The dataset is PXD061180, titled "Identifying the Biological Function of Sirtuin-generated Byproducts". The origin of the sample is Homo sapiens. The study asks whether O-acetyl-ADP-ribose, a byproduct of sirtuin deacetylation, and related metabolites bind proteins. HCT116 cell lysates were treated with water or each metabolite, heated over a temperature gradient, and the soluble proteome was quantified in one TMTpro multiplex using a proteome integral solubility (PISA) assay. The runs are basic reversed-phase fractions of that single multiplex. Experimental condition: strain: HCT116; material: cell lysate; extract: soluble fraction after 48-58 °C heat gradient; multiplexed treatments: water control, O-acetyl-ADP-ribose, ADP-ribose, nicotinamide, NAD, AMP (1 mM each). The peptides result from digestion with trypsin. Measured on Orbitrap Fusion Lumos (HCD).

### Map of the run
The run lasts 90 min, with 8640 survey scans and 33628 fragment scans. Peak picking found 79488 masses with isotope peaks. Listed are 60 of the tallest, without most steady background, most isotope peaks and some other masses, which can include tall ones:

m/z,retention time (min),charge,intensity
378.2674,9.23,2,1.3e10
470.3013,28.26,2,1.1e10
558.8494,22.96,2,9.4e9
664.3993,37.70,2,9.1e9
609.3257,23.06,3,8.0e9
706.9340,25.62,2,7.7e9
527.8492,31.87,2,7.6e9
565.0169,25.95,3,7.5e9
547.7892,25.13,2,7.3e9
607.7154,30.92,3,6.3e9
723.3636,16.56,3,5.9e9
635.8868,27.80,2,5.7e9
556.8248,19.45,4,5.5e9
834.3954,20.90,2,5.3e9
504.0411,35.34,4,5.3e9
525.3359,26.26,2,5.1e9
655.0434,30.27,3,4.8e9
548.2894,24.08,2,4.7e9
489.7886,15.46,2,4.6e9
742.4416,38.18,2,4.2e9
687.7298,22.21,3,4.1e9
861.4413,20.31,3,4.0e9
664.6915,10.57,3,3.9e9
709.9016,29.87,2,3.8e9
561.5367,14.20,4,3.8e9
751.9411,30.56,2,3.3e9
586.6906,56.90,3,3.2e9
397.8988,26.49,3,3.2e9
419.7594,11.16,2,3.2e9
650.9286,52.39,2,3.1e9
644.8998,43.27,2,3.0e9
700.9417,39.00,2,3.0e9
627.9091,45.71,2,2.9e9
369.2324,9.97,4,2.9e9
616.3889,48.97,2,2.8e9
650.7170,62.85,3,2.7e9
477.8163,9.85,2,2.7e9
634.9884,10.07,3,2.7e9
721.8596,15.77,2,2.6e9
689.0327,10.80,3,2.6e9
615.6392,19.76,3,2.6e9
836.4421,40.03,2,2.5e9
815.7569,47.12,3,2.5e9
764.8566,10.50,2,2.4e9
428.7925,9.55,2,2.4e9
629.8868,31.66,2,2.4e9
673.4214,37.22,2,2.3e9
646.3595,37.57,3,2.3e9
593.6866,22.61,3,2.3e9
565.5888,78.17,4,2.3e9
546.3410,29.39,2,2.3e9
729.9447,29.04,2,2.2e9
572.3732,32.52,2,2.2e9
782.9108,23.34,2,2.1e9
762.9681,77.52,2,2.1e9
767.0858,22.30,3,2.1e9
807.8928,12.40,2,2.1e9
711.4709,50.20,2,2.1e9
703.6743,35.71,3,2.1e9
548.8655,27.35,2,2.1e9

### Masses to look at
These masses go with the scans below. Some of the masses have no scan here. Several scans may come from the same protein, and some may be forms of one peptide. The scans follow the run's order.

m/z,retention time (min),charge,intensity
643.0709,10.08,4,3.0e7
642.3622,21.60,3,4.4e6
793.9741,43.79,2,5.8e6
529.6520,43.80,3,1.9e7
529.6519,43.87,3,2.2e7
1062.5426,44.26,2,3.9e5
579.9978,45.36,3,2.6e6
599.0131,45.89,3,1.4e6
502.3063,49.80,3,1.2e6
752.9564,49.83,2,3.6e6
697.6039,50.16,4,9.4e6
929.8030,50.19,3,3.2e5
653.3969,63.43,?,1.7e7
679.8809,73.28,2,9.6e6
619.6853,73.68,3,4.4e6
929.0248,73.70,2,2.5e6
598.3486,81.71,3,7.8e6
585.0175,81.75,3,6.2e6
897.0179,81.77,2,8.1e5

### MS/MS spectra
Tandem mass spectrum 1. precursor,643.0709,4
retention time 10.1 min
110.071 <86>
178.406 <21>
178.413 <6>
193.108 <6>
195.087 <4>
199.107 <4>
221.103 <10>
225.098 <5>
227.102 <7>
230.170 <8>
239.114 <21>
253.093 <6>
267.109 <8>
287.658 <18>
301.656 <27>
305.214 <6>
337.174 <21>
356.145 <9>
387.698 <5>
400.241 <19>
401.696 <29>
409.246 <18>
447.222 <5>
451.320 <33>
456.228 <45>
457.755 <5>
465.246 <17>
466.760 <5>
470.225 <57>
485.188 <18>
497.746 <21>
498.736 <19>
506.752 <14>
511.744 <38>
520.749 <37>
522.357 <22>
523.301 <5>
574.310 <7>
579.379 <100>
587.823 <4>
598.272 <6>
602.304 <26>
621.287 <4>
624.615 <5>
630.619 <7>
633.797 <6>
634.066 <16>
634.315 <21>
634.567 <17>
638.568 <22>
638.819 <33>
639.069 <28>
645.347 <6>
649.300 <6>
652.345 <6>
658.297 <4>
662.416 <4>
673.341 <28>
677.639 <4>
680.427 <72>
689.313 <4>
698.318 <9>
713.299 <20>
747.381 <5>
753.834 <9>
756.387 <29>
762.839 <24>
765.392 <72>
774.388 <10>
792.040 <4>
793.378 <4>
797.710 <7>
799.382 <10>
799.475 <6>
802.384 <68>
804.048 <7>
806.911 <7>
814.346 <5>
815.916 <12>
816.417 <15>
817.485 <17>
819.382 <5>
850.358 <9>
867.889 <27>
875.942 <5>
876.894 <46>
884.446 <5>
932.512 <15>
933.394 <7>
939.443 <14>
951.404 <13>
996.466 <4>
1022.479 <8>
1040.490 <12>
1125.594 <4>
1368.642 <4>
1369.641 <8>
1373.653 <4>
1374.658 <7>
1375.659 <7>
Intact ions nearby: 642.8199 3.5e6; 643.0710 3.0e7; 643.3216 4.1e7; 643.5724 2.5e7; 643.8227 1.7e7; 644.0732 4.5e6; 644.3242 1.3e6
Possible identities:
1. (+304.21)-C(+57.02)HAEHTPEEEIDHTGAK(+304.21) | near certain
Source protein: Heat shock 70 kDa protein 4L (HSPA4L, O95757)
Peak identities: 579.379 y3, 110.071 immonium H, 680.427 y4, 765.392 y11^2+, 802.384 b4, 470.225 b5^2+, 876.894 b12^2+, 511.744 b6-H2O^2+, 520.749 b6^2+, 638.819 precursor-NH3^4+, 451.320 y1, 401.696 b4^2+, 756.387 y11-H2O^2+, 673.341 b3, 639.069 precursor-NH3^4+ 13C, 301.656 b2^2+, 867.889 b12-H2O^2+, 602.304 b2, 762.839 b10^2+, 638.568 precursor-H2O^4+, 522.357 y2, 239.114 internal HT, 337.174 b3^2+, 713.299 internal PEEEID, 400.241 y5-H2O^2+, 485.188 internal PEEE, 409.246 y5^2+, 465.246 b1, 817.485 y5, 816.417 y12^2+ 13C, 932.512 y6, 939.443 b5, 815.916 y12^2+, 1040.490 b6, 774.388 a4, 221.103 internal HT-H2O, 753.834 b10-H2O^2+, 356.145 internal PEE, 698.318 b9^2+, 1022.479 b6-H2O, 267.109 internal EH, 574.310 a2, 227.102 internal PE, 806.911 y12-H2O^2+, 630.619 b13^3+, 799.475 y5-H2O, 305.214 tag ion, 645.347 a3, 253.093 internal DH, 598.272 internal PEEEI, 633.797 b8^2+, 652.345 y9^2+, 466.760 y6^2+, 884.446 y13^2+, 819.382 b11^2+, 225.098 internal DH-CO, 457.755 y6-H2O^2+, 523.301 y7^2+, 662.416 y4-H2O, 689.313 b9-H2O^2+, 199.107 internal TP, 587.823 y8^2+

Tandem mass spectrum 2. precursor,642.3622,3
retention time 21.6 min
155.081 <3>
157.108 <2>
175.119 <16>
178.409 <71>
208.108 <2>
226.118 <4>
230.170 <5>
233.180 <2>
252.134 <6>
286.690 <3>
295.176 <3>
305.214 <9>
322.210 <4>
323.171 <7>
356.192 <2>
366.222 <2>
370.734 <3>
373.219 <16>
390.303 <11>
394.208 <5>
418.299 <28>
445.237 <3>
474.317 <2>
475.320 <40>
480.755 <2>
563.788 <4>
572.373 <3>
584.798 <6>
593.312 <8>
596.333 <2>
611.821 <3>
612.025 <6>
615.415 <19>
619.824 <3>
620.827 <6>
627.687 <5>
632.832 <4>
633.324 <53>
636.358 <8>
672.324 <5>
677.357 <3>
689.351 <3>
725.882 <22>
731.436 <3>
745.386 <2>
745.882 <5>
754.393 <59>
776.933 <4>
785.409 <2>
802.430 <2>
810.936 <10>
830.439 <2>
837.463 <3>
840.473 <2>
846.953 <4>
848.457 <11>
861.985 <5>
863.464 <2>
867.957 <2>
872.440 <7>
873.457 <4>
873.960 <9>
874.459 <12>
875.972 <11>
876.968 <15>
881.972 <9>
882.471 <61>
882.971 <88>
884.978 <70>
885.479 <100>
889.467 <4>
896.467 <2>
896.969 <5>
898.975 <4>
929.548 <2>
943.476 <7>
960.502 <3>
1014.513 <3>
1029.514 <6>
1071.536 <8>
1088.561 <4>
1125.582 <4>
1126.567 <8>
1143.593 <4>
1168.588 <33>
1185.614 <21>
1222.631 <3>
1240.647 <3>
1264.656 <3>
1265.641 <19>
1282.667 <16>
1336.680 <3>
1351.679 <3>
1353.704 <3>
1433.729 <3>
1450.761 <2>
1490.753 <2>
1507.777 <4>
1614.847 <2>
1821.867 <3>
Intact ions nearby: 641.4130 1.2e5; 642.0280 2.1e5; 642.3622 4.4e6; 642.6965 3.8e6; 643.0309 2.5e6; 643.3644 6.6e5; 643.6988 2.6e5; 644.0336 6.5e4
Possible identities:
1. (+304.21)-LGPAPPGAASIC(+57.02)RPTR | near certain
Source protein: Insulin receptor substrate 1 (IRS1, P35568)
Peak identities: 754.393 y15^2+, 633.324 y12-NH3^2+, 475.320 b2, 1168.588 y11-NH3, 418.299 b1, 725.882 y14^2+, 1185.614 y11, 1265.641 y12-NH3, 373.219 y3, 175.119 y1, 1282.667 y12, 390.303 a1, 305.214 tag ion, 636.358 precursor-H2O^3+, 593.312 y11^2+, 1071.536 y10-NH3, 943.476 y8-NH3, 323.171 internal GPAP, 872.440 y7-NH3, 584.798 y11-NH3^2+, 252.134 internal PPG, 745.882 y15-NH3^2+, 394.208 internal PPGAA, 672.324 y5-NH3, 1088.561 y10, 1507.777 y15, 776.933 b13^2+, 226.118 internal GPA, 632.832 y12-H2O^2+, 889.467 y7, 1336.680 y13-NH3, 677.357 y13^2+, 572.373 b3, 1014.513 y9-NH3, 689.351 y5, 960.502 y8, 1353.704 y13, 445.237 y7^2+, 1264.656 y12-H2O, 1433.729 y14-NH3, 155.081 internal GP, 1490.753 y15-NH3, 802.430 y6, 785.409 y6-NH3, 480.755 y8^2+, 745.386 y15-H2O^2+, 157.108 y1-H2O, 1450.761 y14, 356.192 y3-NH3

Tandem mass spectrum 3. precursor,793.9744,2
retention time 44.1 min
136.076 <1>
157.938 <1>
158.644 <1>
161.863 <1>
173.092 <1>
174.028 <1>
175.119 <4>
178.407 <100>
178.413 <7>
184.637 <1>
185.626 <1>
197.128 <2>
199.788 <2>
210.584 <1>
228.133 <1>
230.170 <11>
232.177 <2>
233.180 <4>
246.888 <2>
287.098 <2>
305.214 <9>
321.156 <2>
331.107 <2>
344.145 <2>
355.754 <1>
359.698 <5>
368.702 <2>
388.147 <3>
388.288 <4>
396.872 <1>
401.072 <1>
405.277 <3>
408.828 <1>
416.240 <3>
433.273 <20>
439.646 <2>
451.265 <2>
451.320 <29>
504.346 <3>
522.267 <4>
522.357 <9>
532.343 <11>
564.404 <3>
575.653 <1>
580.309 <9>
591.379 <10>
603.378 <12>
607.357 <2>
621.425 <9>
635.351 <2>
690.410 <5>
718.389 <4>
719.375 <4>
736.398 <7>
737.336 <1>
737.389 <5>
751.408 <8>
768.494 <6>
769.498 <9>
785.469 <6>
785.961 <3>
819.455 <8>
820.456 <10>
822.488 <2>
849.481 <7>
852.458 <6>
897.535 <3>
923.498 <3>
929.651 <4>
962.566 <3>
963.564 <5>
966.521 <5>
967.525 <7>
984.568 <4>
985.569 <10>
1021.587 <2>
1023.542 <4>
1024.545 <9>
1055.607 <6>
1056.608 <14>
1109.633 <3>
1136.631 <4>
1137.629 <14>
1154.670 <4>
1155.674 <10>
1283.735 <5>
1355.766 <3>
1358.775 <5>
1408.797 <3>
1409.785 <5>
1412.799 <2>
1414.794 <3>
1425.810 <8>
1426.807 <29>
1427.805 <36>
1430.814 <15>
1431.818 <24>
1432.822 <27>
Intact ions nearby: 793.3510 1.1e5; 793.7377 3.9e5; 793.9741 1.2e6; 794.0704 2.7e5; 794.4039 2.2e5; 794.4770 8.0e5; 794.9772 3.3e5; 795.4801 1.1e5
Possible identities:
1. (+304.21)-QVASEFGLK(+304.21) | near certain
Source protein: Cystathionine gamma-lyase (CTH, P32929)
Peak identities: 451.320 y1, 433.273 b1, 603.378 b3, 532.343 b2, 305.214 tag ion, 621.425 y3, 819.455 b5, 768.494 y4, 1055.607 y7, 690.410 b4, 966.521 b6, 984.568 y6, 1154.670 y8, 1136.631 b8, 1023.542 b7, 564.404 y2, 405.277 a1, 504.346 a2, 897.535 y5

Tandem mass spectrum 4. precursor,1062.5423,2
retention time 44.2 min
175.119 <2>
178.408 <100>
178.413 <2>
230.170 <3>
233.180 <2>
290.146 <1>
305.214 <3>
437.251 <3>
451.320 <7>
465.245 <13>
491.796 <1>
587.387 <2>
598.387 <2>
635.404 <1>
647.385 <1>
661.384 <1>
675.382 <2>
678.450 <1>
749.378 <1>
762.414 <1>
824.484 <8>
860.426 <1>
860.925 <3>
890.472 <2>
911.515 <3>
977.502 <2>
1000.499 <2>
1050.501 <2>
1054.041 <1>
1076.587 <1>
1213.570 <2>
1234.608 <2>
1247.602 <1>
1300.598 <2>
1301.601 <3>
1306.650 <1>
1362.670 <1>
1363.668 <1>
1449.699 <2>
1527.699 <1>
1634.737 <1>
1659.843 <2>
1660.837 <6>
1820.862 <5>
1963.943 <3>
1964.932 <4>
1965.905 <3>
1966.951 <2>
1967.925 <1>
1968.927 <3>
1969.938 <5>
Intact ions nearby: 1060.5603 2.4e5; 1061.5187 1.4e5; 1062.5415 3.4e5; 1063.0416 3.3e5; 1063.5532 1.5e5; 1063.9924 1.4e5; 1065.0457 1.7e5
Possible identities:
1. (+304.21)-C(+57.02)PLSGAC(+57.02)YSPEFK(+304.21) | near certain
Source protein: Coatomer subunit alpha (COPA, P53621)
Peak identities: 465.245 b1, 824.484 y4, 451.320 y1, 911.515 y5, 437.251 a1, 305.214 tag ion, 675.382 b3, 890.472 b6, 598.387 y2, 1300.598 b9, 1213.570 b8, 1659.843 y12, 1449.699 y10, 1050.501 b7, 1234.608 y7, 647.385 a3, 762.414 b4, 1363.668 y9 13C, 1362.670 y9

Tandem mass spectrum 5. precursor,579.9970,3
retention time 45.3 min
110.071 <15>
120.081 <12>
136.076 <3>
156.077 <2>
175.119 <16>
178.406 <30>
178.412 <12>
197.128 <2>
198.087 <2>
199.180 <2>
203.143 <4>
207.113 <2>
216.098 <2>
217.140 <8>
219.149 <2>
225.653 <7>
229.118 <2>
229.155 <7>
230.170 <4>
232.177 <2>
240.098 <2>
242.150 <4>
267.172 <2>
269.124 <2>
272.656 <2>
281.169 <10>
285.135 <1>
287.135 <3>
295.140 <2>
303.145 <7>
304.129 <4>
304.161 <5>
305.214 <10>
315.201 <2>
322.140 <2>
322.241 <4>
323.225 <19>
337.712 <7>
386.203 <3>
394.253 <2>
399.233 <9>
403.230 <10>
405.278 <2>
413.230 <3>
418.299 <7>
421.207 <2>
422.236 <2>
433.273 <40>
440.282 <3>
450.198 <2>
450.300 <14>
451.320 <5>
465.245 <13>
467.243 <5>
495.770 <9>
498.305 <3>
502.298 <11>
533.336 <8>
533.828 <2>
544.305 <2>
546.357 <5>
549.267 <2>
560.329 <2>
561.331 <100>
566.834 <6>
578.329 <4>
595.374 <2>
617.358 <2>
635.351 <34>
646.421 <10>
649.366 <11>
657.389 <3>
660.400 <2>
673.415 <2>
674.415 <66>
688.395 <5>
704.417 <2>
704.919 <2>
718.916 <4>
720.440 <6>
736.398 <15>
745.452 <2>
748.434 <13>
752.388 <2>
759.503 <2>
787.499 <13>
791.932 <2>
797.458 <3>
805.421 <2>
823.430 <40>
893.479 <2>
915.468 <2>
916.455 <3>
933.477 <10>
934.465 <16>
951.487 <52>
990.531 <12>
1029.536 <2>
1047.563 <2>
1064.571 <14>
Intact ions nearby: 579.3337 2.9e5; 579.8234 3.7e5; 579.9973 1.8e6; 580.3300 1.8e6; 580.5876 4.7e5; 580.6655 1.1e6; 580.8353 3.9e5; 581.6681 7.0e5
Possible identities:
1. (+304.21)-QQLIQSSFVVER | near certain
Source protein: Signal transducer and activator of transcription 1-alpha/beta (STAT1, P42224)
Peak identities: 561.331 b2, 674.415 b3, 951.487 y8, 823.430 y7, 433.273 b1, 934.465 y8-NH3, 175.119 y1, 736.398 y6, 1064.571 y9, 787.499 b4, 120.081 immonium F, 502.298 y4, 649.366 y5, 646.421 a3, 403.230 y3, 933.477 y8-H2O, 305.214 tag ion, 533.336 a2, 467.243 y8-H2O^2+, 304.161 y2, 304.129 internal SSF-H2O, 242.150 internal QL, 287.135 y2-NH3, 386.203 y3-NH3, 657.389 b3-NH3, 421.207 internal SSFV, 405.278 a1, 805.421 y7-H2O, 216.098 internal QS, 229.118 internal VE, 759.503 a4, 322.140 internal SSF, 198.087 internal QS-H2O, 450.198 internal QSSF, 544.305 b2-NH3

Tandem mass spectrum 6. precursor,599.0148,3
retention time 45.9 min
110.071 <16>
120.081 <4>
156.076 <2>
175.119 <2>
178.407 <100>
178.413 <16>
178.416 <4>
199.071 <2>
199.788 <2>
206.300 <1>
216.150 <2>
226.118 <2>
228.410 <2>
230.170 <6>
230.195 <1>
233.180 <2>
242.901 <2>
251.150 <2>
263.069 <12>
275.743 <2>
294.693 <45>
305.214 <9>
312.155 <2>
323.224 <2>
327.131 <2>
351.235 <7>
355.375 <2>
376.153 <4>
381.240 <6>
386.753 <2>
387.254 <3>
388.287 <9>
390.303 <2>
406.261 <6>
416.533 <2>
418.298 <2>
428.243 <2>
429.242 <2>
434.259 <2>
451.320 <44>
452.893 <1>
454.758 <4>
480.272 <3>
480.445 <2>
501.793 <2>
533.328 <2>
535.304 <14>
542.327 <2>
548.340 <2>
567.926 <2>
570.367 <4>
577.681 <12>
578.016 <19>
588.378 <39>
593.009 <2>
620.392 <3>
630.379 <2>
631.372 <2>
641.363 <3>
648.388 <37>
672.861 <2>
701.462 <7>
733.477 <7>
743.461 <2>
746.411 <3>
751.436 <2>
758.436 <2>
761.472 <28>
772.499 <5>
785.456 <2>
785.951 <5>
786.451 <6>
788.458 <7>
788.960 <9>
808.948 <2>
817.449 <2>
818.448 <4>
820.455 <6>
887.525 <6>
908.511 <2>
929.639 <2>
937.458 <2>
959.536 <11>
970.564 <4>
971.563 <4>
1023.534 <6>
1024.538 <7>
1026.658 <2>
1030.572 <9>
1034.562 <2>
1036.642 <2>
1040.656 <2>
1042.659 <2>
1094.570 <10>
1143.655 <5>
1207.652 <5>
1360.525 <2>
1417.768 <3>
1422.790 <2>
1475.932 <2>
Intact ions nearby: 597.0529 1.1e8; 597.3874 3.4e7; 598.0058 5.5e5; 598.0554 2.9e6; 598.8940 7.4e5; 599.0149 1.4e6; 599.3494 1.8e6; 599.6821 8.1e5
Possible identities:
1. (+304.21)-TELIM(+15.99)DAIHK(+304.21) | near certain
Source protein: Proline-serine-threonine phosphatase-interacting protein 2 (PSTPIP2, Q9H939)
Peak identities: 294.693 y2^2+, 451.320 y1, 588.378 y2, 648.388 b3, 761.472 b4, 578.016 precursor-CH4SO^3+ 13C, 110.071 immonium H, 535.304 b2, 577.681 precursor-CH4SO^3+, 263.069 internal M(+15.99)D, 959.536 b6-CH4SO, 1094.570 b7, 1030.572 b7-CH4SO, 305.214 tag ion, 351.235 y3^2+, 701.462 y3, 733.477 a4, 1024.538 b6 13C, 887.525 y5, 1023.534 b6, 406.261 b1, 772.499 y4, 1143.655 b8-CH4SO, 1207.652 b8, 971.563 y6-CH4SO 13C, 570.367 y2-H2O, 970.564 y6-CH4SO, 376.153 internal IM(+15.99)D, 620.392 a3, 386.753 y4^2+, 630.379 b3-H2O, 593.009 precursor-H2O^3+, 672.861 b9^2+, 743.461 b4-H2O, 1034.562 y6, 908.511 b5, 251.150 internal IH

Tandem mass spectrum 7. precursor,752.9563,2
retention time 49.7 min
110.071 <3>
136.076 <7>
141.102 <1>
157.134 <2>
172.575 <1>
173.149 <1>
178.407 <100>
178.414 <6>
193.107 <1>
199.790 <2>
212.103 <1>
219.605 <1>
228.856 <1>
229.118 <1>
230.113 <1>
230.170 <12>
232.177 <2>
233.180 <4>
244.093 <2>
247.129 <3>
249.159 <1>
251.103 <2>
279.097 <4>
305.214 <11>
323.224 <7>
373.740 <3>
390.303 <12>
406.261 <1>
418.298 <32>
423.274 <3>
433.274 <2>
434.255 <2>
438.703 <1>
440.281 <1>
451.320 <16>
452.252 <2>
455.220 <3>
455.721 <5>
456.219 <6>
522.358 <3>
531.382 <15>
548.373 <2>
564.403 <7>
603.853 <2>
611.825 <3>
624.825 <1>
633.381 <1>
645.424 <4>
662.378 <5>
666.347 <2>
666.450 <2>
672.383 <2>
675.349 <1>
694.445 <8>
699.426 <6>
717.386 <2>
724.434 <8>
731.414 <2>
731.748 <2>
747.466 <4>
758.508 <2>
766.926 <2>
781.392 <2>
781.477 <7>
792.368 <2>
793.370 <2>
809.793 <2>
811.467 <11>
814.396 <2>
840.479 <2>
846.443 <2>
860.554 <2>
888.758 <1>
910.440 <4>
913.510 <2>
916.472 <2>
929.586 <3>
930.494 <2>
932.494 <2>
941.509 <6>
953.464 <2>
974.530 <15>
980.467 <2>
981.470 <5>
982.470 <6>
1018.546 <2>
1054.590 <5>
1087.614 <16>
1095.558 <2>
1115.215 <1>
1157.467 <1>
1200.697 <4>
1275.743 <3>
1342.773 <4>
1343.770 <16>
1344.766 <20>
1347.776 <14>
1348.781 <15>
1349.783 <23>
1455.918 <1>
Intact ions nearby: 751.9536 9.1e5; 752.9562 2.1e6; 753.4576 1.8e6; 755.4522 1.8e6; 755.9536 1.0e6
Possible identities:
1. (+304.21)-IIYSC(+57.02)LK(+304.21) | near certain
Source protein: Signal transducer and activator of transcription 1-alpha/beta (STAT1, P42224)
Peak identities: 418.298 b1, 1087.614 y6, 451.320 y1, 531.382 b2, 974.530 y5, 390.303 a1, 305.214 tag ion, 811.467 y4, 694.445 b3, 724.434 y3, 781.477 b4, 136.076 immonium Y, 564.403 y2, 941.509 b5, 1054.590 b6, 666.450 a3, 913.510 a5

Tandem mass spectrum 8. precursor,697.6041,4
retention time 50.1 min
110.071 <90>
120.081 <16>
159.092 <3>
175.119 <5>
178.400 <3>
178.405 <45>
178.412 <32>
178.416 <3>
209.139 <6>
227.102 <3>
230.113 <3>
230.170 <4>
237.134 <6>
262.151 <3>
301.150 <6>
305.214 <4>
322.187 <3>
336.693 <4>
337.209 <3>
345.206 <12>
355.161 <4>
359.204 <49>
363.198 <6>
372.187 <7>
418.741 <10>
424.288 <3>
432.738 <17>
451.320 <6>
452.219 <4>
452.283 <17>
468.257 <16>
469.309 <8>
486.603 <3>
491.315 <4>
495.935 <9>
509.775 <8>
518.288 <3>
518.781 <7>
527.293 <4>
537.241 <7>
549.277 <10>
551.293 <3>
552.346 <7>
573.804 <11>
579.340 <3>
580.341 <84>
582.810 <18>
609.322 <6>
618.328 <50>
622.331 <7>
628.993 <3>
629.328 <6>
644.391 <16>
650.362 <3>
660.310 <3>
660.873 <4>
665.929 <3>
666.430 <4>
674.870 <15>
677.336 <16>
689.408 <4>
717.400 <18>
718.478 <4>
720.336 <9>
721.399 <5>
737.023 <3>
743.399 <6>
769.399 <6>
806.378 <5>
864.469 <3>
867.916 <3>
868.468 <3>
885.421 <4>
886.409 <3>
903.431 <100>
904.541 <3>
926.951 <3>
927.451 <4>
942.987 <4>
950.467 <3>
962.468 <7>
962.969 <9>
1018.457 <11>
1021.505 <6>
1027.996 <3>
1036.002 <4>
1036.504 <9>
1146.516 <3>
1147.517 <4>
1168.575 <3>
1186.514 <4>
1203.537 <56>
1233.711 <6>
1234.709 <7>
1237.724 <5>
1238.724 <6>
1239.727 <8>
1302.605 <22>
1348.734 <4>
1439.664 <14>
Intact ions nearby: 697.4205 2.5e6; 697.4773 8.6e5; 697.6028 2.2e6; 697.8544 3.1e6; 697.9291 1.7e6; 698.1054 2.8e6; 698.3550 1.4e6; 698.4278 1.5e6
Possible identities:
1. (+304.21)-FQHFATQAIHVGQDPEQWTSR | near certain
Source protein: Cystathionine gamma-lyase (CTH, P32929)
Peak identities: 903.431 y7, 110.071 immonium H, 580.341 b2, 1203.537 y10, 618.328 b8^2+, 359.204 b3^2+, 1302.605 y11, 582.810 b7^2+, 717.400 b3, 452.283 b1, 432.738 b4^2+, 120.081 immonium F, 468.257 b5^2+, 677.336 y5, 674.870 b9^2+, 1439.664 y12, 1018.457 y8, 573.804 b7-H2O^2+, 549.277 y4, 720.336 y12^2+, 495.935 b10^3+, 962.969 y17^2+ 13C, 1036.504 y18^2+ 13C, 509.775 b6-H2O^2+, 372.187 internal ATQA, 518.781 b6^2+, 552.346 a2, 962.468 y17^2+, 609.322 b8-H2O^2+, 301.150 internal ATQ, 237.134 internal HV, 209.139 internal HV-CO, 743.399 b10^2+, 629.328 b14^3+ 13C, 363.198 y3, 806.378 y6, 175.119 y1, 355.161 internal PEQ, 942.987 b14^2+, 927.451 y16^2+ 13C, 885.421 y7-H2O, 1348.734 b9, 452.219 y7^2+, 1186.514 y10-NH3, 1147.517 y9 13C, 1036.002 y18^2+, 305.214 tag ion, 689.408 a3, 159.092 immonium W, 1146.516 y9, 886.409 y7-NH3, 230.113 internal TQ, 628.993 b14^3+, 926.951 y16^2+, 262.151 y2, 867.916 y15-NH3^2+, 322.187 internal AIH, 227.102 internal PE, 660.310 y5-NH3, 864.469 b4, 424.288 a1

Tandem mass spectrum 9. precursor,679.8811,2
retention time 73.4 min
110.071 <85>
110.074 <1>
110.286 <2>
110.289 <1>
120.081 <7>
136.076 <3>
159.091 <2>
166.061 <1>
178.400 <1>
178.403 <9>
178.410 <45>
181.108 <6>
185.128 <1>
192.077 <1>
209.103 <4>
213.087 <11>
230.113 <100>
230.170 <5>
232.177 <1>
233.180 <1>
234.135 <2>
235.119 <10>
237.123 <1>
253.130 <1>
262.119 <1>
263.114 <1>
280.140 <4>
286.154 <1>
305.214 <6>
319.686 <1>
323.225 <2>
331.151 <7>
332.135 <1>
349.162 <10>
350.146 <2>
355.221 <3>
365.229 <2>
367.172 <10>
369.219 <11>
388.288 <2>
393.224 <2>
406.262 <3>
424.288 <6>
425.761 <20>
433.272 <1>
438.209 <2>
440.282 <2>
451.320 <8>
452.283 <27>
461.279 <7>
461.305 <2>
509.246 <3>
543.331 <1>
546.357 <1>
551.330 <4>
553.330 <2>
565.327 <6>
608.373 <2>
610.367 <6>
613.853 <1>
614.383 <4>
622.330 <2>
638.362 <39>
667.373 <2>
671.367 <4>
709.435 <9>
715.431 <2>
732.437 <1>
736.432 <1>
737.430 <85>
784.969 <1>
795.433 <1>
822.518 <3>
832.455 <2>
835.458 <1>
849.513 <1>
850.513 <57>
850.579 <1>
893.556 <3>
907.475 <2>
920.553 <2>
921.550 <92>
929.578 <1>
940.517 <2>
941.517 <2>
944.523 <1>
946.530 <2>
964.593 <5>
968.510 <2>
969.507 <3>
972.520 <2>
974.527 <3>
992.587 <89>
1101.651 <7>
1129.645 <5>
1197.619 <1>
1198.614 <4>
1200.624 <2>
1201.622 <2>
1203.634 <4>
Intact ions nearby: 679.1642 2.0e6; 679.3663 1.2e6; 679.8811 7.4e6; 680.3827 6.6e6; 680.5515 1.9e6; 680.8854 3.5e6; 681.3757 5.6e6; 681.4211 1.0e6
Possible identities:
1. (+304.21)-FWVLAAHPN | near certain
Source protein: Coatomer subunit alpha (COPA, P53621)
Peak identities: 230.113 y2, 921.550 b5, 992.587 b6, 110.071 immonium H, 737.430 b3, 850.513 b4, 638.362 b2, 452.283 b1, 213.087 y2-NH3, 349.162 y3-H2O, 235.119 internal HP, 367.172 y3, 709.435 a3, 1101.651 a7, 120.081 immonium F, 565.327 b7^2+, 305.214 tag ion, 181.108 internal AH-CO, 424.288 a1, 610.367 a2, 964.593 a6, 1129.645 b7, 280.140 internal AAH, 671.367 precursor-NH3^2+, 209.103 internal AH, 509.246 y5, 822.518 a4, 893.556 a5, 438.209 y4, 159.091 immonium W, 622.330 y6, 907.475 y8, 350.146 y3-NH3, 393.224 internal LAAH, 185.128 internal LA, 613.853 b8^2+, 286.154 internal WV

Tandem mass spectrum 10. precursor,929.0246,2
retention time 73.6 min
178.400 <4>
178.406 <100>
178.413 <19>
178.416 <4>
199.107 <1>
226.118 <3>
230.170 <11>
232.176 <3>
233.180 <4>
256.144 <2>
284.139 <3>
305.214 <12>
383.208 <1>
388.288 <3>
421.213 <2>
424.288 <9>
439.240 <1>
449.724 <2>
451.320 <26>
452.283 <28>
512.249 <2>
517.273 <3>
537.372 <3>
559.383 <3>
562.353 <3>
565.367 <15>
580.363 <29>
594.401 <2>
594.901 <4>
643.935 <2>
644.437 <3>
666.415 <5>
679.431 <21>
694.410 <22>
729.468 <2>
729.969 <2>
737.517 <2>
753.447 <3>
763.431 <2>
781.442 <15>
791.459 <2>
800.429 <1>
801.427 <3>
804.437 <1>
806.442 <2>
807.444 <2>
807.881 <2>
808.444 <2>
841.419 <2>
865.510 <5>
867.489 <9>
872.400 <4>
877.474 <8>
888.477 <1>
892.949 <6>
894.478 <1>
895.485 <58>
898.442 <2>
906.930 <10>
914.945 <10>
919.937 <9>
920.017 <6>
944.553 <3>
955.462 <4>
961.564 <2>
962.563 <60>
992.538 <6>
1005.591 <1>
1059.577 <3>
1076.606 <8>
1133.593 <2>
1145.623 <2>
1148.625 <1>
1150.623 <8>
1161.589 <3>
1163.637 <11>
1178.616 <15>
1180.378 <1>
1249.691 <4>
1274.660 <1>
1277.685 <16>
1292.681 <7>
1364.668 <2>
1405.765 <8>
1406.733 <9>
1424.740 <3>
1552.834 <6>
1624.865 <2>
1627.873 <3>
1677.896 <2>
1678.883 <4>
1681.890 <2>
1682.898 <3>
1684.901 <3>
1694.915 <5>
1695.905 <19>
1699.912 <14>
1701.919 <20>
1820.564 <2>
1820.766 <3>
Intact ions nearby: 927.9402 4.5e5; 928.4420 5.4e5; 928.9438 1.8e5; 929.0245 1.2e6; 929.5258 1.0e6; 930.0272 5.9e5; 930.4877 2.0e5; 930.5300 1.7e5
Possible identities:
1. (+304.21)-FLESNPWVEK(+304.21) | near certain
Source protein: Cystathionine gamma-lyase (CTH, P32929)
Peak identities: 962.563 y5, 895.485 b5, 580.363 y2, 452.283 b1, 451.320 y1, 694.410 b3, 679.431 y3, 1277.685 b8, 565.367 b2, 781.442 b4, 1178.616 b7, 305.214 tag ion, 1163.637 y7, 867.489 a5, 424.288 a1, 1406.733 b9, 1150.623 a7, 1076.606 y6, 877.474 b5-H2O, 1405.765 y9, 1292.681 y8, 992.538 b6, 920.017 precursor-H2O^2+, 865.510 y4, 666.415 a3, 1249.691 a8, 562.353 y2-H2O, 753.447 a4, 1161.589 b7-NH3, 537.372 a2, 944.553 y5-H2O, 284.139 internal PW, 1059.577 y6-NH3, 763.431 b4-H2O, 256.144 internal PW-CO, 512.249 internal PWVE, 1145.623 y7-H2O, 1274.660 y8-H2O, 383.208 internal PWV

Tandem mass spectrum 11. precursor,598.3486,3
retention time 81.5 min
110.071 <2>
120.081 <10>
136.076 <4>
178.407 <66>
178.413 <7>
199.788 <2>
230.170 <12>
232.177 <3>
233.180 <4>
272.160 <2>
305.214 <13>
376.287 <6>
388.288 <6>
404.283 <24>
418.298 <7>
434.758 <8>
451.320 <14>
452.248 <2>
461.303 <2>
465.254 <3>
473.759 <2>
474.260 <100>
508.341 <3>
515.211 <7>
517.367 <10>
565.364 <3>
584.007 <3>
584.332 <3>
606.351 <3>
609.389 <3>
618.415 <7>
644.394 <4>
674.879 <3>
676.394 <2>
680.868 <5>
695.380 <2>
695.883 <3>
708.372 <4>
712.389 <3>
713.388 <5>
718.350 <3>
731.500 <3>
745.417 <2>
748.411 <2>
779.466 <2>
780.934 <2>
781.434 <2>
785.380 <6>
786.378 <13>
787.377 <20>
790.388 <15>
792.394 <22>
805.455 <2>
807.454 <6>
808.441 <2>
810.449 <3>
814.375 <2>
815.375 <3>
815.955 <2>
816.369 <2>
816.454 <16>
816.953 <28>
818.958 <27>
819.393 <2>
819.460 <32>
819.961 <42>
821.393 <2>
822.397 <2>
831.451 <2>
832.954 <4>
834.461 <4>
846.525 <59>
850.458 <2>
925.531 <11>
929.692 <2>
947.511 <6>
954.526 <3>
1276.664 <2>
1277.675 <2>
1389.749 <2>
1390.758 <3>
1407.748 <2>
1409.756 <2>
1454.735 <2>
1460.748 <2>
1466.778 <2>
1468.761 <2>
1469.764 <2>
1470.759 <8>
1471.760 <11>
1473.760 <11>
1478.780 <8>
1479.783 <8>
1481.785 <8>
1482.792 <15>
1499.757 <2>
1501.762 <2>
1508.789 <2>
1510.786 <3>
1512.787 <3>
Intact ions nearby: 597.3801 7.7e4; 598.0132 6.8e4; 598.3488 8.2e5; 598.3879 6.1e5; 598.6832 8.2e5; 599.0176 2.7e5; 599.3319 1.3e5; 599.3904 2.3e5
Possible identities:
1. (+304.21)-VLTIDPTEFK(+304.21), carrying a sodium ion in place of a proton (+21.982 Da) at an undetermined site | very likely
Source protein: Coatomer subunit alpha (COPA, P53621)
Peak identities: 474.260 y5^2+, 846.525 b5, 404.283 b1, 451.320 y1, 305.214 tag ion, 517.367 b2, 120.081 immonium F, 618.415 b3, 376.287 a1, 947.511 y5, 465.254 y5-H2O^2+, 695.883 y9^2+ 13C, 731.500 b4, 1390.758 y9 13C, 1277.675 y8 13C, 1276.664 y8, 695.380 y9^2+, 850.458 y4, 1389.749 y9

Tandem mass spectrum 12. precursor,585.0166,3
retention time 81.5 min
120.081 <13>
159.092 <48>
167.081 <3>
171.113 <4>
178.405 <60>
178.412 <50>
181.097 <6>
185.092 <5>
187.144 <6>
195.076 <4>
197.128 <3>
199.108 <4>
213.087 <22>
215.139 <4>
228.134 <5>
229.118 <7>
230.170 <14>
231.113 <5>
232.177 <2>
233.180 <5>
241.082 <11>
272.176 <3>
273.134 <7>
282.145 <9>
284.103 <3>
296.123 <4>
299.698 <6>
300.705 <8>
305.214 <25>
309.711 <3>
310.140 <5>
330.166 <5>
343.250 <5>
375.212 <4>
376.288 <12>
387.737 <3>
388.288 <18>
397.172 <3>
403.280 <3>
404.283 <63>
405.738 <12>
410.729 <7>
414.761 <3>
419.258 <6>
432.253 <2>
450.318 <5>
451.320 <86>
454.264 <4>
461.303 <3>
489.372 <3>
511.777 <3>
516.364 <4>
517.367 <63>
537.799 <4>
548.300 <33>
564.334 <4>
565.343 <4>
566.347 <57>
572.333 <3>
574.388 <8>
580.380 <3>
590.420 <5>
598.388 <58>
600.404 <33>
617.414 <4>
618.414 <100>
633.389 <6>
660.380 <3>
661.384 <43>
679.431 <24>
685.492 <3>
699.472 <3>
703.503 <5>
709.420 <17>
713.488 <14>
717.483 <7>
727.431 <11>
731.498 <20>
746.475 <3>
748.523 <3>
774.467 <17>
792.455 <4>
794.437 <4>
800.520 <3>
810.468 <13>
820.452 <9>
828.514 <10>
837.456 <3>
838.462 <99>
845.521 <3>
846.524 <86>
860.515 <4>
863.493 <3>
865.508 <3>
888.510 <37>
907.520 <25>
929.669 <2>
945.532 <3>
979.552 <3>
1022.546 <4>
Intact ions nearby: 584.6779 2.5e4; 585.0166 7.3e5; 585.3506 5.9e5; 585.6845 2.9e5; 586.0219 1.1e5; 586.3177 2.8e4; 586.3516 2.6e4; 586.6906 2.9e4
Against scan 11, this peptide measures about 40.00 Da lighter. Shared peaks include that scan's b1, b2, b3, b4, b5 and y1. Shifted by that mass, divided by the ion's charge: scan 11's y4 to 810.468, y5 to 907.520, y5^2+ to 454.264.
Possible identities:
1. (+304.21)-VLTIDPT(-18.01)EFK(+304.21) | very likely
Source protein: Coatomer subunit alpha (COPA, P53621)
Peak identities: 618.414 b3, 451.320 y1, 846.524 b5, 517.367 b2, 404.283 b1, 598.388 y2, 600.404 b3-H2O, 907.520 y5, 305.214 tag ion, 213.087 internal DP, 731.498 b4, 709.420 y3-H2O, 713.488 b4-H2O, 120.081 immonium F, 810.468 y4, 376.288 a1, 405.738 y4^2+, 727.431 y3, 828.514 b5-H2O, 229.118 internal ID, 299.698 y2^2+, 187.144 internal LT-CO, 181.097 internal PT(-18.01), 310.140 internal PT(-18.01)E, 703.503 a4, 185.092 internal DP-CO, 330.166 internal TID, 590.420 a3, 454.264 y5^2+, 1022.546 y6, 792.455 y4-H2O, 296.123 internal DPT(-18.01), 215.139 internal LT, 580.380 y2-H2O, 489.372 a2, 197.128 internal LT-H2O, 511.777 y6^2+

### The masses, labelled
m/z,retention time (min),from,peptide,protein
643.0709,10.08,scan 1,(+304.21)-C(+57.02)HAEHTPEEEIDHTGAK(+304.21),HSPA4L
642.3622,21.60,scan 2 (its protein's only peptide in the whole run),(+304.21)-LGPAPPGAASIC(+57.02)RPTR,IRS1 (rests on one peptide)
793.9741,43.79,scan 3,(+304.21)-QVASEFGLK(+304.21),CTH
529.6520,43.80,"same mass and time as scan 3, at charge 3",(+304.21)-QVASEFGLK(+304.21),CTH
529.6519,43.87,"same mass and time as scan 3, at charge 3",(+304.21)-QVASEFGLK(+304.21),CTH
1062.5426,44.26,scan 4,(+304.21)-C(+57.02)PLSGAC(+57.02)YSPEFK(+304.21),COPA
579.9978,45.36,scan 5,(+304.21)-QQLIQSSFVVER,STAT1
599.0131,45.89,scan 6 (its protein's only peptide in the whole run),(+304.21)-TELIM(+15.99)DAIHK(+304.21),PSTPIP2 (rests on one peptide)
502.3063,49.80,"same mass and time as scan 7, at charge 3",(+304.21)-IIYSC(+57.02)LK(+304.21),STAT1
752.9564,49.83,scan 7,(+304.21)-IIYSC(+57.02)LK(+304.21),STAT1
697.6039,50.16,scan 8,(+304.21)-FQHFATQAIHVGQDPEQWTSR,CTH
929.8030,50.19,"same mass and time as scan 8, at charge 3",(+304.21)-FQHFATQAIHVGQDPEQWTSR,CTH
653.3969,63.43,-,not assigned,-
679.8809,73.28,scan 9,(+304.21)-FWVLAAHPN,COPA
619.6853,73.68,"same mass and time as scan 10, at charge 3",(+304.21)-FLESNPWVEK(+304.21),CTH
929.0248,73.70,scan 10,(+304.21)-FLESNPWVEK(+304.21),CTH
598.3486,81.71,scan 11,"(+304.21)-VLTIDPTEFK(+304.21), carrying a sodium ion in place of a proton (+21.982 Da) at an undetermined site",COPA
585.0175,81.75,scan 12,(+304.21)-VLTIDPT(-18.01)EFK(+304.21),COPA
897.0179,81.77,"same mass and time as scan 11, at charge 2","(+304.21)-VLTIDPTEFK(+304.21) and a sodium ion in place of a proton (+21.982 Da), position not fixed by the fragments",COPA

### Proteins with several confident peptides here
- Scans 3, 8 and 10: 3 peptides of Cystathionine gamma-lyase (CTH, P32929). These scans cover residues 15-35, 123-131 and 279-288 of its 405 residues.
- Scans 4, 9, 11 and 12: 3 peptides of Coatomer subunit alpha (COPA, P53621). These scans cover residues 294-302, 589-598 and 1185-1197 of its 1224 residues.
- Scans 5 and 7: 2 peptides of Signal transducer and activator of transcription 1-alpha/beta (STAT1, P42224). These scans cover residues 104-110 and 310-321 of its 750 residues.